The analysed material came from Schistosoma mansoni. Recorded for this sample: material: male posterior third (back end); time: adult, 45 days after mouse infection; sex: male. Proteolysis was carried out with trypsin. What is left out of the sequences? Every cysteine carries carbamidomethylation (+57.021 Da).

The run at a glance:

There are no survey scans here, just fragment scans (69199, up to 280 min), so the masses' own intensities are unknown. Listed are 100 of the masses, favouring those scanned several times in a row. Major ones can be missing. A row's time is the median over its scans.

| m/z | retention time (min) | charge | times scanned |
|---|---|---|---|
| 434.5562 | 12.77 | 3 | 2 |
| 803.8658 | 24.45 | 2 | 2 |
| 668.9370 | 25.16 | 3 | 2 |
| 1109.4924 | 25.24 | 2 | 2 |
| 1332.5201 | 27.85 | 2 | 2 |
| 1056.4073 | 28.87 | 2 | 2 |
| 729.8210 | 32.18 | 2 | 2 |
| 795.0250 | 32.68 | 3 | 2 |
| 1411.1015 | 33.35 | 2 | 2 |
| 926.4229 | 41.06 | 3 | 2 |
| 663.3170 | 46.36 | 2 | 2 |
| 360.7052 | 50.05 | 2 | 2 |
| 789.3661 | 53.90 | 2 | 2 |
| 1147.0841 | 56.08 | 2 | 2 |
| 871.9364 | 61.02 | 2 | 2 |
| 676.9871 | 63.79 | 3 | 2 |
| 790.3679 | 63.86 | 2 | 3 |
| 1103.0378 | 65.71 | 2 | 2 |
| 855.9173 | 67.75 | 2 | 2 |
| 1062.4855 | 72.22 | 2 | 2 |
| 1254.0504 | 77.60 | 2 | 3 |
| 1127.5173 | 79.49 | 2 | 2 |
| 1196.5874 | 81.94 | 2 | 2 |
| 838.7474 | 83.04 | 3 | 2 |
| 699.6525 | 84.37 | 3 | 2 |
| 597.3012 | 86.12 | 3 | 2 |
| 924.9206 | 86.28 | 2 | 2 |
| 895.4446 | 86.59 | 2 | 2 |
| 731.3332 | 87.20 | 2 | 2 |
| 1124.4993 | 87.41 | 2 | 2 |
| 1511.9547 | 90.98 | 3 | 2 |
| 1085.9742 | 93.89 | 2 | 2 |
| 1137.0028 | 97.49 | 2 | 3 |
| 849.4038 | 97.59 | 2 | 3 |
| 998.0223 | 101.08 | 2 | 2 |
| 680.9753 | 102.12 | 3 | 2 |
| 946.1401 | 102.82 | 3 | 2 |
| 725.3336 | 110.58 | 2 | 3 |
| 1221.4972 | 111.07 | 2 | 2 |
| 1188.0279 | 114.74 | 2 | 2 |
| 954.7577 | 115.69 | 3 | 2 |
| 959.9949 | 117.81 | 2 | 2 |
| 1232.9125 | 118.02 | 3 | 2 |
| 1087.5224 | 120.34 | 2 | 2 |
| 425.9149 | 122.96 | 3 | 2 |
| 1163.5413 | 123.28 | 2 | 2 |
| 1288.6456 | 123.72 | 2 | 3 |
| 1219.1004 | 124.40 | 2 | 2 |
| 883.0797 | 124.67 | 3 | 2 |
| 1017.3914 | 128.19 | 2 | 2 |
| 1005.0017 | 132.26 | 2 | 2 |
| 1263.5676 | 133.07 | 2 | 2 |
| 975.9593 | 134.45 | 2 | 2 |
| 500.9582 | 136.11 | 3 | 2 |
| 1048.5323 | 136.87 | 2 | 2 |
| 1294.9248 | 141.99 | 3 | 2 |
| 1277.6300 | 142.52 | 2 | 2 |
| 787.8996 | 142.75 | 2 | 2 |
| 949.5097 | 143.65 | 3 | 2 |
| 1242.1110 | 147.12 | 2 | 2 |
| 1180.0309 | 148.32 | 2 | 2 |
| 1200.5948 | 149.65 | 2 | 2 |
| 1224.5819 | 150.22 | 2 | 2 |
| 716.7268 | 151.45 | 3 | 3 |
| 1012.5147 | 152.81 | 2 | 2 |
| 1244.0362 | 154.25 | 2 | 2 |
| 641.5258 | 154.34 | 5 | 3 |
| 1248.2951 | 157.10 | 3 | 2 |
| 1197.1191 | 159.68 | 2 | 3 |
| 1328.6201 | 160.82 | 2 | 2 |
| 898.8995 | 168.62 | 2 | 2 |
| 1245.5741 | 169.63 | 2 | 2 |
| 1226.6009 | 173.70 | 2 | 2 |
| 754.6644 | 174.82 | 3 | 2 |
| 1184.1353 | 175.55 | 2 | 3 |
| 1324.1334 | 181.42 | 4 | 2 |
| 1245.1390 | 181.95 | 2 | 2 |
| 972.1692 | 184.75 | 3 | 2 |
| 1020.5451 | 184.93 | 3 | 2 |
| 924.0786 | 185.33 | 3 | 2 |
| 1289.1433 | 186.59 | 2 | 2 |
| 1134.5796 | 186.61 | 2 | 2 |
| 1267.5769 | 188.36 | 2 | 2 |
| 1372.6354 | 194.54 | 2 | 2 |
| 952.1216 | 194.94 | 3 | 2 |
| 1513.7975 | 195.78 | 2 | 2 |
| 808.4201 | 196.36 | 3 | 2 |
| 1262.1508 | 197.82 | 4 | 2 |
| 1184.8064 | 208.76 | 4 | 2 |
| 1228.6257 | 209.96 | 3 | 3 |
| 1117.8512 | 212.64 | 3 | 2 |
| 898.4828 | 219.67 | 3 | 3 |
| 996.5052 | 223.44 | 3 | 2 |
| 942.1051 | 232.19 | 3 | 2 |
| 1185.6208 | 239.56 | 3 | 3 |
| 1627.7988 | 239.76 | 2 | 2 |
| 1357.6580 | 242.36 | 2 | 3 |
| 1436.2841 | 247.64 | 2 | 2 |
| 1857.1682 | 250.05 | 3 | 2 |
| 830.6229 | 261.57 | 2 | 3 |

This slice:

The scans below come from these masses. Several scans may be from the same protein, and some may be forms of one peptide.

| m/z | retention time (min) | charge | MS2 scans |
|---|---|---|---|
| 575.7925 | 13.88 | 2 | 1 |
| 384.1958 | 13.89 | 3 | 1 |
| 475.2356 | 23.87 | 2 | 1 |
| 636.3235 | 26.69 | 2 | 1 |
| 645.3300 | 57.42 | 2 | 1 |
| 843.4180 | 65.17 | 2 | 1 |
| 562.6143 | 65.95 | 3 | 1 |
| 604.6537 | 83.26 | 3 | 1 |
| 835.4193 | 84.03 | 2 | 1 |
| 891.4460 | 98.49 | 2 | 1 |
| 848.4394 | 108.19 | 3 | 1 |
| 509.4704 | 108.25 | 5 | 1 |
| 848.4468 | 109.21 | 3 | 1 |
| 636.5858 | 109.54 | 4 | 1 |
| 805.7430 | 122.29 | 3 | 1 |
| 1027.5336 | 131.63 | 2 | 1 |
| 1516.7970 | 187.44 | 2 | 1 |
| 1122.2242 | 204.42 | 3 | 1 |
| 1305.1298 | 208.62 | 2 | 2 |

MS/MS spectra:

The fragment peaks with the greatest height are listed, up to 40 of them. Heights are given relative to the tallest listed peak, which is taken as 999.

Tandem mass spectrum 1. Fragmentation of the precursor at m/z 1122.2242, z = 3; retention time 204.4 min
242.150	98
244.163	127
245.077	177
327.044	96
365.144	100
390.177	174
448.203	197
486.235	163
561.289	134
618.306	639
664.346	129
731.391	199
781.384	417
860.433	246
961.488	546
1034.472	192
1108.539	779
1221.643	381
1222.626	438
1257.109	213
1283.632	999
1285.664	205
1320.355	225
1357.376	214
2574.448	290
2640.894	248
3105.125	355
Candidates, best first:
* ANFGIPRPVSEDPSSVFDEVIFTELGLDDAK	90%
Protein: Uncharacterized protein (A0A5K4FCX7)
Interpreted peaks: y4 448.203 | y5 561.289 | y6 618.306 | y7 731.391 | y8 860.433 | y9 961.488 | y10 1108.539 | y11 1221.643 | b4 390.177 | b12 1283.632 | b5-NH3 486.235 | int ED 245.077

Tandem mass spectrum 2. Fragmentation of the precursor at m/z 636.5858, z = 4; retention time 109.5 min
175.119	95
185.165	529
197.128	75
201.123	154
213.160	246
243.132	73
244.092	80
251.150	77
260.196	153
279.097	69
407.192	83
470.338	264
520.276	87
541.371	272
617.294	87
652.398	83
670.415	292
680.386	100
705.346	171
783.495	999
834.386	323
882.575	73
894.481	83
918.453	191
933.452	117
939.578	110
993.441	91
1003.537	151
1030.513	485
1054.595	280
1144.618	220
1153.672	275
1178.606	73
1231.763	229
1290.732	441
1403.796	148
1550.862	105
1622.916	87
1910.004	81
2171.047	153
Candidates, best first:
* KYDINCQAFLHVDNRPGAALLK	99%
Protein: Smp_202690 (A0A3Q0KV25)
Interpreted peaks: y2 260.196 | y9 939.578 | y10 1054.595 | y11 1153.672 | y12 1290.732 | y13 1403.796 | y14 1550.862 | y17 1910.004 | b3 407.192 | b4 520.276 | b8 993.441 | b19 2171.047 | y7-NH3 652.398 | y18-H2O^2 1003.537 | b5-NH3 617.294

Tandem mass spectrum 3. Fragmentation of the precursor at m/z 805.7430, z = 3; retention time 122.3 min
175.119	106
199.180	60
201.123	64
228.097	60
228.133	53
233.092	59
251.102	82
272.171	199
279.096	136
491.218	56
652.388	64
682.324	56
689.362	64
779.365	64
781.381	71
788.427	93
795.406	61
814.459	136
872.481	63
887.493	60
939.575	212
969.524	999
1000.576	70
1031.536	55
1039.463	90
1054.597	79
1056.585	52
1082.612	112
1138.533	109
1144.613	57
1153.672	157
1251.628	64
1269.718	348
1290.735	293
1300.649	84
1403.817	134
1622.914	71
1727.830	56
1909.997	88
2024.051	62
Relative to scan 2, the neutral mass is about 128.11 Da lighter. Recurring here: scan 2's y9, y10, y11, y12, y13 and y17.
Candidates, best first:
* YDINCQAFLHVDNRPGAALLK	90%
Protein: Smp_202690 (A0A3Q0KV25)
Interpreted peaks: y9 939.575 | y10 1054.597 | y11 1153.672 | y12 1290.735 | y13 1403.817 | y17 1909.997 | y18 2024.051 | b2 279.096 | a2 251.102

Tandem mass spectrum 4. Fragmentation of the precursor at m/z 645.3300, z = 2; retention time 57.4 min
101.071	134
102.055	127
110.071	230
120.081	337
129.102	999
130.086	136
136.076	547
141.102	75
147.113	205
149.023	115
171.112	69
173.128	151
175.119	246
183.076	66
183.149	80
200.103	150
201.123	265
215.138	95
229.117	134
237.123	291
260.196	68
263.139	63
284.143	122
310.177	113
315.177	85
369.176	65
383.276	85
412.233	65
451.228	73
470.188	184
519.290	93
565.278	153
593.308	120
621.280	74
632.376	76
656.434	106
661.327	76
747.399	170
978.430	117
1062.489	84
Candidates, best first:
* KVPAGEDPWKY	90%
Protein: Uncharacterized protein (A0AA82N862)
Interpreted peaks: y2 310.177 | y4 593.308 | y9 1062.489 | E immonium 102.055 | Y immonium 136.076

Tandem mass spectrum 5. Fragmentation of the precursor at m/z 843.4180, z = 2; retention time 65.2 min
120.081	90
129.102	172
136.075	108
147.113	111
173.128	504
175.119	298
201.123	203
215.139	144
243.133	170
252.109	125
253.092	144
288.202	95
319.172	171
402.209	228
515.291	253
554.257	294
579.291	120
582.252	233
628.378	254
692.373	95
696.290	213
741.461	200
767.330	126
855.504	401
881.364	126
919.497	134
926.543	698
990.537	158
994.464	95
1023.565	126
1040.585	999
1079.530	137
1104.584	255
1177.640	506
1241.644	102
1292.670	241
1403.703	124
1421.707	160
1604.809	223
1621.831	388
Candidates, best first:
* SIEDHNANLIIM(+15.99)GSR	99%
Protein: Smp_202690 (A0A3Q0KV25)
Interpreted peaks: y1 175.119 | y3 319.172 | y5 579.291 | y6 692.373 | y8 919.497 | y9 990.537 | y10 1104.584 | y11 1241.644 | b2 201.123 | b5 582.252 | b6 696.290 | b7 767.330 | b8 881.364 | b9 994.464 | y4-CH4SO 402.209 | y5-CH4SO 515.291 | y6-CH4SO 628.378 | y7-CH4SO 741.461 | y8-CH4SO 855.504 | y9-CH4SO 926.543 | y10-CH4SO 1040.585 | y11-CH4SO 1177.640 | y12-CH4SO 1292.670 | y13-CH4SO 1421.707 | a2 173.128 | a5 554.257

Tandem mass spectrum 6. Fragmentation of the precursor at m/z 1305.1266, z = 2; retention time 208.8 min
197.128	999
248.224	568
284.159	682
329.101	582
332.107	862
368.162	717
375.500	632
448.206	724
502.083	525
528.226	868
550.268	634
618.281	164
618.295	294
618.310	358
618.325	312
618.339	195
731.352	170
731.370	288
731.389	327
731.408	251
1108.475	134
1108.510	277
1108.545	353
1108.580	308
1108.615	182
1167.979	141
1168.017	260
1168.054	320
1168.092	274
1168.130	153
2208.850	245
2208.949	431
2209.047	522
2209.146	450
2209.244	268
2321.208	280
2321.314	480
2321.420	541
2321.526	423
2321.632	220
Relative to scan 1, the neutral mass is about 755.41 Da lighter. Recurring here: that scan's y4, y6, y7 and y10. Moved by the same mass: scan 1's b12 to 528.226 (b5 here).
Candidates, best first:
* PVSEDPSSVFDEVIFTELGLDDAK	90%
Protein: Uncharacterized protein (A0A5K4FCX7)
Interpreted peaks: y4 448.206 | y6 618.310 | y7 731.389 | y10 1108.545 | b2 197.128 | b3 284.159 | b5 528.226 | int SED 332.107

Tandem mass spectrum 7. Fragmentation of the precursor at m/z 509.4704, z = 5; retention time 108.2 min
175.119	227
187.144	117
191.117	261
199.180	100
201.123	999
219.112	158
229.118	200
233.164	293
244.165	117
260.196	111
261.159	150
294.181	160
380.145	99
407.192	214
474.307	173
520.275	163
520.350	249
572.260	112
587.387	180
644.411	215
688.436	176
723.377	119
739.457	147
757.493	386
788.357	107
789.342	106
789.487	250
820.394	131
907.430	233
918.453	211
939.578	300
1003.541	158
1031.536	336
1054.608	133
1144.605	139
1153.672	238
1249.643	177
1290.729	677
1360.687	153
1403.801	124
Same neutral mass as scan 2, at another charge. Shared peaks include scan 2's b3, b4, y2, y9, y10, y11, y12 and y13.
Candidates, best first:
* KYDINCQAFLHVDNRPGAALLK	90%
Protein: Smp_202690 (A0A3Q0KV25)
Interpreted peaks: y2 260.196 | y3^2 187.144 | y9 939.578 | y10 1054.608 | y11 1153.672 | y12 1290.729 | y13 1403.801 | b3 407.192 | b4 520.275

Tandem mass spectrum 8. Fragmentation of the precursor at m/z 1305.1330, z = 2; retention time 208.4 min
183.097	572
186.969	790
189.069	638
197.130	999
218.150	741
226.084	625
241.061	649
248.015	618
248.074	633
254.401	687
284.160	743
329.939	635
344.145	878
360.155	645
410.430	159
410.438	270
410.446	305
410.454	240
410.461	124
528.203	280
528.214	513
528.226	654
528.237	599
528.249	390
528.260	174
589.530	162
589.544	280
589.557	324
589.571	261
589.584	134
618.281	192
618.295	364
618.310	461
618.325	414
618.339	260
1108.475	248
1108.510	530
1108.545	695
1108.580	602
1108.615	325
Same precursor as scan 6 and at about the same time. Shared peaks include scan 6's b2, b3, b5, y6 and y10.
Candidates, best first:
* PVSEDPSSVFDEVIFTELGLDDAK	65%
Protein: Uncharacterized protein (A0A5K4FCX7), if the peptide is right
Interpreted peaks: y2 218.150 | y6 618.310 | y10 1108.545 | b2 197.130 | b3 284.160 | b5 528.226 | int DEV 344.145

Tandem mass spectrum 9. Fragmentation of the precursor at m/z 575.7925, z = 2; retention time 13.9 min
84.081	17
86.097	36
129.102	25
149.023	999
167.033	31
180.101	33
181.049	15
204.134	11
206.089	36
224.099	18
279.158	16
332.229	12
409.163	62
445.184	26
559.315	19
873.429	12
Candidates, best first:
* IM(+15.99)QDSIDKGK	60%
Protein: Smp_202690 (A0A3Q0KV25), if the peptide is right
Interpreted peaks: y2 204.134 | y3 332.229 | y1-H2O 129.102 | y8-NH3 873.429 | K-NH3 immonium 84.081 | L/I immonium 86.097

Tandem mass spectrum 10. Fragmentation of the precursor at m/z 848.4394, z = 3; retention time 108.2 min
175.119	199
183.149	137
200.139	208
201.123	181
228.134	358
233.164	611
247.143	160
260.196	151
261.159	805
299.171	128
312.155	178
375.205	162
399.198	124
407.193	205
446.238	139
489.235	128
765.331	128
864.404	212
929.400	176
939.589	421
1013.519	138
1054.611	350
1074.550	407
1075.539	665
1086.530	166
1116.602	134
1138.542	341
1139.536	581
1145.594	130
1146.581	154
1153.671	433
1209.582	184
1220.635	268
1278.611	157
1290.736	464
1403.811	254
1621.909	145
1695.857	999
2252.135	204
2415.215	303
Same neutral mass as scan 2, at another charge. The peaks in common include scan 2's b3, y2, y9, y10, y11, y12 and y13.
Candidates, best first:
* KYDINCQAFLHVDNRPGAALLK	90%
Protein: Smp_202690 (A0A3Q0KV25)
Interpreted peaks: y2 260.196 | y9 939.589 | y10 1054.611 | y11 1153.671 | y12 1290.736 | y13 1403.811 | y15 1621.909 | y20 2252.135 | y21 2415.215 | b3 407.193

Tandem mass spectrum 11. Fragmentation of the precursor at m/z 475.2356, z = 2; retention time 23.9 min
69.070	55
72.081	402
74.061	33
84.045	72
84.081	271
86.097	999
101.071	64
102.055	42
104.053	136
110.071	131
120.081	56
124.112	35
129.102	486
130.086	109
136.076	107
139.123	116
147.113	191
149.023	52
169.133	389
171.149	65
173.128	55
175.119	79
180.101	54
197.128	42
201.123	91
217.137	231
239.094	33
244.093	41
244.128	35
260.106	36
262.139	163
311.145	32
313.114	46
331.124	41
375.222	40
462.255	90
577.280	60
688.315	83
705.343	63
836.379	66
Candidates, best first:
* IMQDSIDK	99%
Protein: Smp_202690 (A0A3Q0KV25)
Interpreted peaks: y1 147.113 | y2 262.139 | y3 375.222 | y4 462.255 | y5 577.280 | y6 705.343 | y7 836.379 | y1-H2O 129.102 | y1-NH3 130.086 | y2-H2O 244.128 | y6-NH3 688.315 | a2 217.137 | int SI-CO 173.128 | int SI 201.123 | int QD 244.093 | int MQ 260.106 | int QDS-H2O 313.114 | int QDS 331.124 | Q-NH3 immonium 84.045 | K-NH3 immonium 84.081 | L/I immonium 86.097 | Q immonium 101.071 | M immonium 104.053

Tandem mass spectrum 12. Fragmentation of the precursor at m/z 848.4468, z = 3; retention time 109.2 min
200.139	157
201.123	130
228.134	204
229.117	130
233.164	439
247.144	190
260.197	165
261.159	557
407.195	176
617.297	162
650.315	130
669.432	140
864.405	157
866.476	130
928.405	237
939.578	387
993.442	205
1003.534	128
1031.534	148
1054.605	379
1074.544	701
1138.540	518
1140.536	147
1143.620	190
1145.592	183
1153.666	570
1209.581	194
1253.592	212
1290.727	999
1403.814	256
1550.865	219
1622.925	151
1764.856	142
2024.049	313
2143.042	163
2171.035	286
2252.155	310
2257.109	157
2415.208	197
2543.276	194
The same neutral mass as scan 7, at another charge. The peaks in common include that scan's b3, y2, y9, y10, y11, y12 and y13.
Candidates, best first:
* KYDINCQAFLHVDNRPGAALLK	99%
Protein: Smp_202690 (A0A3Q0KV25)
Interpreted peaks: y2 260.197 | y7 669.432 | y9 939.578 | y10 1054.605 | y11 1153.666 | y12 1290.727 | y13 1403.814 | y14 1550.865 | y18 2024.049 | y20 2252.155 | y21 2415.208 | b3 407.195 | b8 993.442 | b9 1140.536 | b10 1253.592 | b19 2171.035 | y16-H2O^2 866.476 | y18-H2O^2 1003.534 | b5-NH3 617.297 | a19 2143.042 | int IN-CO 200.139 | int DI-CO 201.123 | int IN 228.134 | int DI 229.117 | int FL-CO 233.164 | int FL 261.159

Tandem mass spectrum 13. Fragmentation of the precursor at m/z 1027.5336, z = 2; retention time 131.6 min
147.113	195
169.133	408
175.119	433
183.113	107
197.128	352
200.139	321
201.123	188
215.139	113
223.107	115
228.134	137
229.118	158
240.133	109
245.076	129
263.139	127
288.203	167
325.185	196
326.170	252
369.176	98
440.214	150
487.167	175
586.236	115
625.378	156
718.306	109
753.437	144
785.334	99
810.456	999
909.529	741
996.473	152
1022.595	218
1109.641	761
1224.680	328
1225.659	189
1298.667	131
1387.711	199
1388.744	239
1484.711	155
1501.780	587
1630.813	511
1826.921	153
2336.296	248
Candidates, best first:
* NLPVENYDSLVGGATHVLR	99%
Protein: Uncharacterized protein (A0A5K4FCX7)
Interpreted peaks: y1 175.119 | y2 288.203 | y5 625.378 | y7 753.437 | y8 810.456 | y9 909.529 | y10 1022.595 | y11 1109.641 | y12 1224.680 | y14 1501.780 | y15 1630.813 | y17 1826.921 | b2 228.134 | b3 325.185 | a2 200.139 | int PV-CO 169.133 | int SL-H2O 183.113 | int PV 197.128 | int SL 201.123 | int VE 229.118 | int PVE 326.170 | int PVEN 440.214 | int PVENYD 718.306

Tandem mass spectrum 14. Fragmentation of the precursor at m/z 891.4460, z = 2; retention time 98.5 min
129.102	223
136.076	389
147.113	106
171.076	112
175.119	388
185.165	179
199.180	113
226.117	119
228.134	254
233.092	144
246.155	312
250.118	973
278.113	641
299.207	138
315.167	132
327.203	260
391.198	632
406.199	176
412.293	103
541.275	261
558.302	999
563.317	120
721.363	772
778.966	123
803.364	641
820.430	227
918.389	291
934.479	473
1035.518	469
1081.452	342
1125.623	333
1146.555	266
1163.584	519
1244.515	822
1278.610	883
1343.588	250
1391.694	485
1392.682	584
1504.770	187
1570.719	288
Candidates, best first:
* NYILDQTNVYPSAQR	99%
Protein: Uncharacterized protein (A0A5K4FCX7)
Interpreted peaks: y1 175.119 | y5 558.302 | y6 721.363 | y7 820.430 | y8 934.479 | y9 1035.518 | y10 1163.584 | y11 1278.610 | y12 1391.694 | y13 1504.770 | b2 278.113 | b3 391.198 | y5-NH3 541.275 | y10-NH3 1146.555 | a2 250.118 | int TNV 315.167 | Y immonium 136.076
Likely co-fragmented peptide: LVGGLVYYDGQQEDAR (2+, m/z 891.94): y2 246.155 | b4 327.203 | y7 803.364 | y8 918.389 | y9 1081.452 | y10 1244.515 | y11 1343.588 | y14 1570.719

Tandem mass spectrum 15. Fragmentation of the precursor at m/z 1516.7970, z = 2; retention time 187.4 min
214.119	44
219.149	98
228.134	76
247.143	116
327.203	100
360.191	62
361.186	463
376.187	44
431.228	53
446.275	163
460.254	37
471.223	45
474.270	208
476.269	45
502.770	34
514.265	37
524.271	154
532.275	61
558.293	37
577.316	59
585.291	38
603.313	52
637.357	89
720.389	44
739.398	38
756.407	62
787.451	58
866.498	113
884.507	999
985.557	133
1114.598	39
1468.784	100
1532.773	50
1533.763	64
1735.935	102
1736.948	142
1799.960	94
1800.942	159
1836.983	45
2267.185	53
Candidates, best first:
* FVNIVEPVYATPAVGLTM(+15.99)ETPPLTDITK	90%
Protein: Smp_202690 (A0A3Q0KV25)
Interpreted peaks: y4 476.269 | y5 577.316 | y7 787.451 | y8 884.507 | y9 985.557 | y10 1114.598 | y14 1532.773 | y17 1799.960 | b2 247.143 | b3 361.186 | b4 474.270 | y8-H2O 866.498 | y14-CH4SO 1468.784 | y17-CH4SO 1735.935 | y18-CH4SO 1836.983 | a2 219.149 | a4 446.275 | int VN 214.119 | int NI 228.134 | int VNI 327.203 | int PVY 360.191 | int PVYA 431.228 | int PPLTD 524.271 | int PVYAT 532.275 | int PPLTDI 637.357 | y14 M+1 1533.763 | y17-CH4SO M+1 1736.948

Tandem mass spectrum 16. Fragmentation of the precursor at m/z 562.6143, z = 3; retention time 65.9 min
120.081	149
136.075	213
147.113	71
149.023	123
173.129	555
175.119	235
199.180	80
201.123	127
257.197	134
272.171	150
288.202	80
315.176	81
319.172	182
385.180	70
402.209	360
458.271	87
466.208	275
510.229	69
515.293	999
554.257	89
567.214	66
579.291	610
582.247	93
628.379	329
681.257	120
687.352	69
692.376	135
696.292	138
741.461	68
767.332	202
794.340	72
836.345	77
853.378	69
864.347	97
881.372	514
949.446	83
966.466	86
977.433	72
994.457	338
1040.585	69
The same neutral mass as scan 5, in a different charge state. Shared peaks include scan 5's b6, b7, b8, b9, y1, y3, y5 and y6.
Candidates, best first:
* SIEDHNANLIIM(+15.99)GSR	99%
Protein: Smp_202690 (A0A3Q0KV25)
Interpreted peaks: y1 175.119 | y3 319.172 | y4 466.208 | y5 579.291 | y6 692.376 | b2 201.123 | b5 582.247 | b6 696.292 | b7 767.332 | b8 881.372 | b9 994.457 | y4-CH4SO 402.209 | y5-CH4SO 515.293 | y6-CH4SO 628.379 | y7-CH4SO 741.461 | y10-CH4SO 1040.585 | b8-NH3 864.347 | b9-NH3 977.433 | a2 173.129 | a5 554.257 | a8 853.378 | a9 966.466

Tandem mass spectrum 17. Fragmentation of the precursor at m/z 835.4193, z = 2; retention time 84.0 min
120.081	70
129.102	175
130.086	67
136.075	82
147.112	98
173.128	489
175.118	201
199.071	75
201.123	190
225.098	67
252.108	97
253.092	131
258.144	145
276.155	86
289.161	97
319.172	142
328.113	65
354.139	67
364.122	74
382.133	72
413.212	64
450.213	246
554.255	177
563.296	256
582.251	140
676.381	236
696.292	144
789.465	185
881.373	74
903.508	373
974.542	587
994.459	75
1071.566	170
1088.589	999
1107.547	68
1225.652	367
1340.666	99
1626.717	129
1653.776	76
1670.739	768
Against scan 16, the neutral mass is about 16.00 Da lighter. The peaks in common include that scan's b2, b5, b6, b8, b9, y1 and y3. Moved by the same mass: scan 16's y4 to 450.213, y5 to 563.296, y6 to 676.381.
Candidates, best first:
* SIEDHNANLIIMGSR	99%
Protein: Smp_202690 (A0A3Q0KV25)
Interpreted peaks: y1 175.118 | y3 319.172 | y4 450.213 | y5 563.296 | y6 676.381 | y7 789.465 | y8 903.508 | y9 974.542 | y10 1088.589 | y11 1225.652 | y12 1340.666 | b2 201.123 | b5 582.251 | b6 696.292 | b8 881.373 | b9 994.459 | b10 1107.547 | y10-NH3 1071.566 | a2 173.128 | a5 554.255 | int DH-CO 225.098 | int HN 252.108 | int DH 253.092 | int EDH-H2O 364.122 | int EDH 382.133 | int NANL 413.212

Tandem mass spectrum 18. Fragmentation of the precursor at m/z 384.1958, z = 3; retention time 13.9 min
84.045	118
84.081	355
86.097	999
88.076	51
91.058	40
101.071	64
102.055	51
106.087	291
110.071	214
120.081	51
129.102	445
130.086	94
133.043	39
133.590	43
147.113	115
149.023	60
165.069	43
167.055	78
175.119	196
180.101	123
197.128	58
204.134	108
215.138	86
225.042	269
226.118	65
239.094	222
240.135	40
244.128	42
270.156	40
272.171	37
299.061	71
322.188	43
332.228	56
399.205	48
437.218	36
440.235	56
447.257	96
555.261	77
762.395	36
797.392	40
Candidates, best first:
* IM(+15.99)QDSIDKGK	99%
Protein: Smp_202690 (A0A3Q0KV25)
Interpreted peaks: y1 147.113 | y2 204.134 | y3 332.228 | y4 447.257 | y7 762.395 | y1-H2O 129.102 | y1-NH3 130.086 | y8-NH3^2 437.218 | b2-CH4SO 197.128 | Q-NH3 immonium 84.045 | K-NH3 immonium 84.081 | L/I immonium 86.097 | Q immonium 101.071

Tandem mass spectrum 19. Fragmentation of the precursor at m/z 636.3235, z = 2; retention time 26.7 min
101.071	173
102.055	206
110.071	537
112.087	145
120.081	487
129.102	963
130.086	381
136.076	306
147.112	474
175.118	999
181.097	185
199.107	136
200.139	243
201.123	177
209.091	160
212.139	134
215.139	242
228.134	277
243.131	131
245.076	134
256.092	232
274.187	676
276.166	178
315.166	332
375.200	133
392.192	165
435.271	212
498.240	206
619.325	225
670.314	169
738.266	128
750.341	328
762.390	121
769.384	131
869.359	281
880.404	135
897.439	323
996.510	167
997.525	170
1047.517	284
Candidates, best first:
* M(+15.99)KVQVSSSSFR	99%
Protein: Uncharacterized protein (A0AA82N862)
Interpreted peaks: y1 175.118 | y6 670.314 | y7 769.384 | y8 897.439 | y9 996.510 | b3 375.200 | y3-NH3 392.192 | y8-NH3 880.404 | b2-CH4SO 212.139 | int QVS 315.166 | Q immonium 101.071 | R-NH3 immonium 112.087 | F immonium 120.081

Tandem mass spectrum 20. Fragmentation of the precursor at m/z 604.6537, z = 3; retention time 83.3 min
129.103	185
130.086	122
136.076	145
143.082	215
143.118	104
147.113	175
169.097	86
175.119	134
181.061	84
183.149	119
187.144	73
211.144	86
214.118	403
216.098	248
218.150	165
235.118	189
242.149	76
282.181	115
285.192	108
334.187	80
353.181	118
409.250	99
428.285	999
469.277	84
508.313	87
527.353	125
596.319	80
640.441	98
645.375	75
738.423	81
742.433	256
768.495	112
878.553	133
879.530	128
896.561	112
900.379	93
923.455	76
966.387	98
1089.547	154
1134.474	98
Candidates, best first:
* SQLGEHSALFPHVYVK	90%
Protein: Uncharacterized protein (A0A5K4FCX7)
Interpreted peaks: y1 147.113 | y3 409.250 | y4 508.313 | y5 645.375 | y6 742.433 | b2 216.098 | b9 923.455 | y1-H2O 129.103 | y1-NH3 130.086 | int PHV 334.187 | int PHVYV 596.319 | Y immonium 136.076
Likely co-fragmented peptide: AAAVQQLVPLAK (2+, m/z 604.87): b2 143.082 | b3 214.118 | y2 218.150 | y4 428.285 | y5 527.353 | y6 640.441 | y7 768.495 | y8 896.561

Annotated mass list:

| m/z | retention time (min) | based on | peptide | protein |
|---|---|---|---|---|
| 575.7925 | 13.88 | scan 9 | IM(+15.99)QDSIDKGK (uncertain) | Smp_202690 (A0A3Q0KV25), if the peptide is right |
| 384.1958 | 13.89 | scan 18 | IM(+15.99)QDSIDKGK | Smp_202690 (A0A3Q0KV25) |
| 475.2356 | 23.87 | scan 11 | IMQDSIDK | Smp_202690 (A0A3Q0KV25) |
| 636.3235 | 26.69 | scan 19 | M(+15.99)KVQVSSSSFR | Uncharacterized protein (A0AA82N862) |
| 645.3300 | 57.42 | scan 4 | KVPAGEDPWKY | Uncharacterized protein (A0AA82N862) |
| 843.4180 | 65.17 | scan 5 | SIEDHNANLIIM(+15.99)GSR | Smp_202690 (A0A3Q0KV25) |
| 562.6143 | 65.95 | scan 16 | SIEDHNANLIIM(+15.99)GSR | Smp_202690 (A0A3Q0KV25) |
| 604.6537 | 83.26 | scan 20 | SQLGEHSALFPHVYVK | Uncharacterized protein (A0A5K4FCX7) |
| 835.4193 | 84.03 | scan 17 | SIEDHNANLIIMGSR | Smp_202690 (A0A3Q0KV25) |
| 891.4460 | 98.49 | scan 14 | NYILDQTNVYPSAQR | Uncharacterized protein (A0A5K4FCX7) |
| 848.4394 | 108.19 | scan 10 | KYDINCQAFLHVDNRPGAALLK | Smp_202690 (A0A3Q0KV25) |
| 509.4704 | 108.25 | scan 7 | KYDINCQAFLHVDNRPGAALLK | Smp_202690 (A0A3Q0KV25) |
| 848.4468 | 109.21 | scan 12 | KYDINCQAFLHVDNRPGAALLK | Smp_202690 (A0A3Q0KV25) |
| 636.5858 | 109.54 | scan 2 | KYDINCQAFLHVDNRPGAALLK | Smp_202690 (A0A3Q0KV25) |
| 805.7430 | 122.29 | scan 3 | YDINCQAFLHVDNRPGAALLK | Smp_202690 (A0A3Q0KV25) |
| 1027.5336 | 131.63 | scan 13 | NLPVENYDSLVGGATHVLR | Uncharacterized protein (A0A5K4FCX7) |
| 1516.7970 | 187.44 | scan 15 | FVNIVEPVYATPAVGLTM(+15.99)ETPPLTDITK | Smp_202690 (A0A3Q0KV25) |
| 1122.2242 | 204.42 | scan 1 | ANFGIPRPVSEDPSSVFDEVIFTELGLDDAK | Uncharacterized protein (A0A5K4FCX7) |
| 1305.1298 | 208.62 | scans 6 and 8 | PVSEDPSSVFDEVIFTELGLDDAK | Uncharacterized protein (A0A5K4FCX7) |

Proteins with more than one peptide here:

- Scans 1, 6, 13, 14 and 20: 5 peptides of Uncharacterized protein (A0A5K4FCX7). These scans cover residues 222-240, 317-332, 465-479 and 527-557 of its 1369 residues. Scan 8 may belong here too.
- Scans 2, 3, 5, 7, 10, 11, 12, 15, 16, 17 and 18: 6 peptides of Smp_202690 (A0A3Q0KV25). These scans cover residues 41-78 and 90-126 of its 157 residues. Scan 9 may belong here too.
- Scans 4 and 19: 2 peptides of Uncharacterized protein (A0AA82N862). These scans cover residues 1-11 and 50-60 of its 60 residues.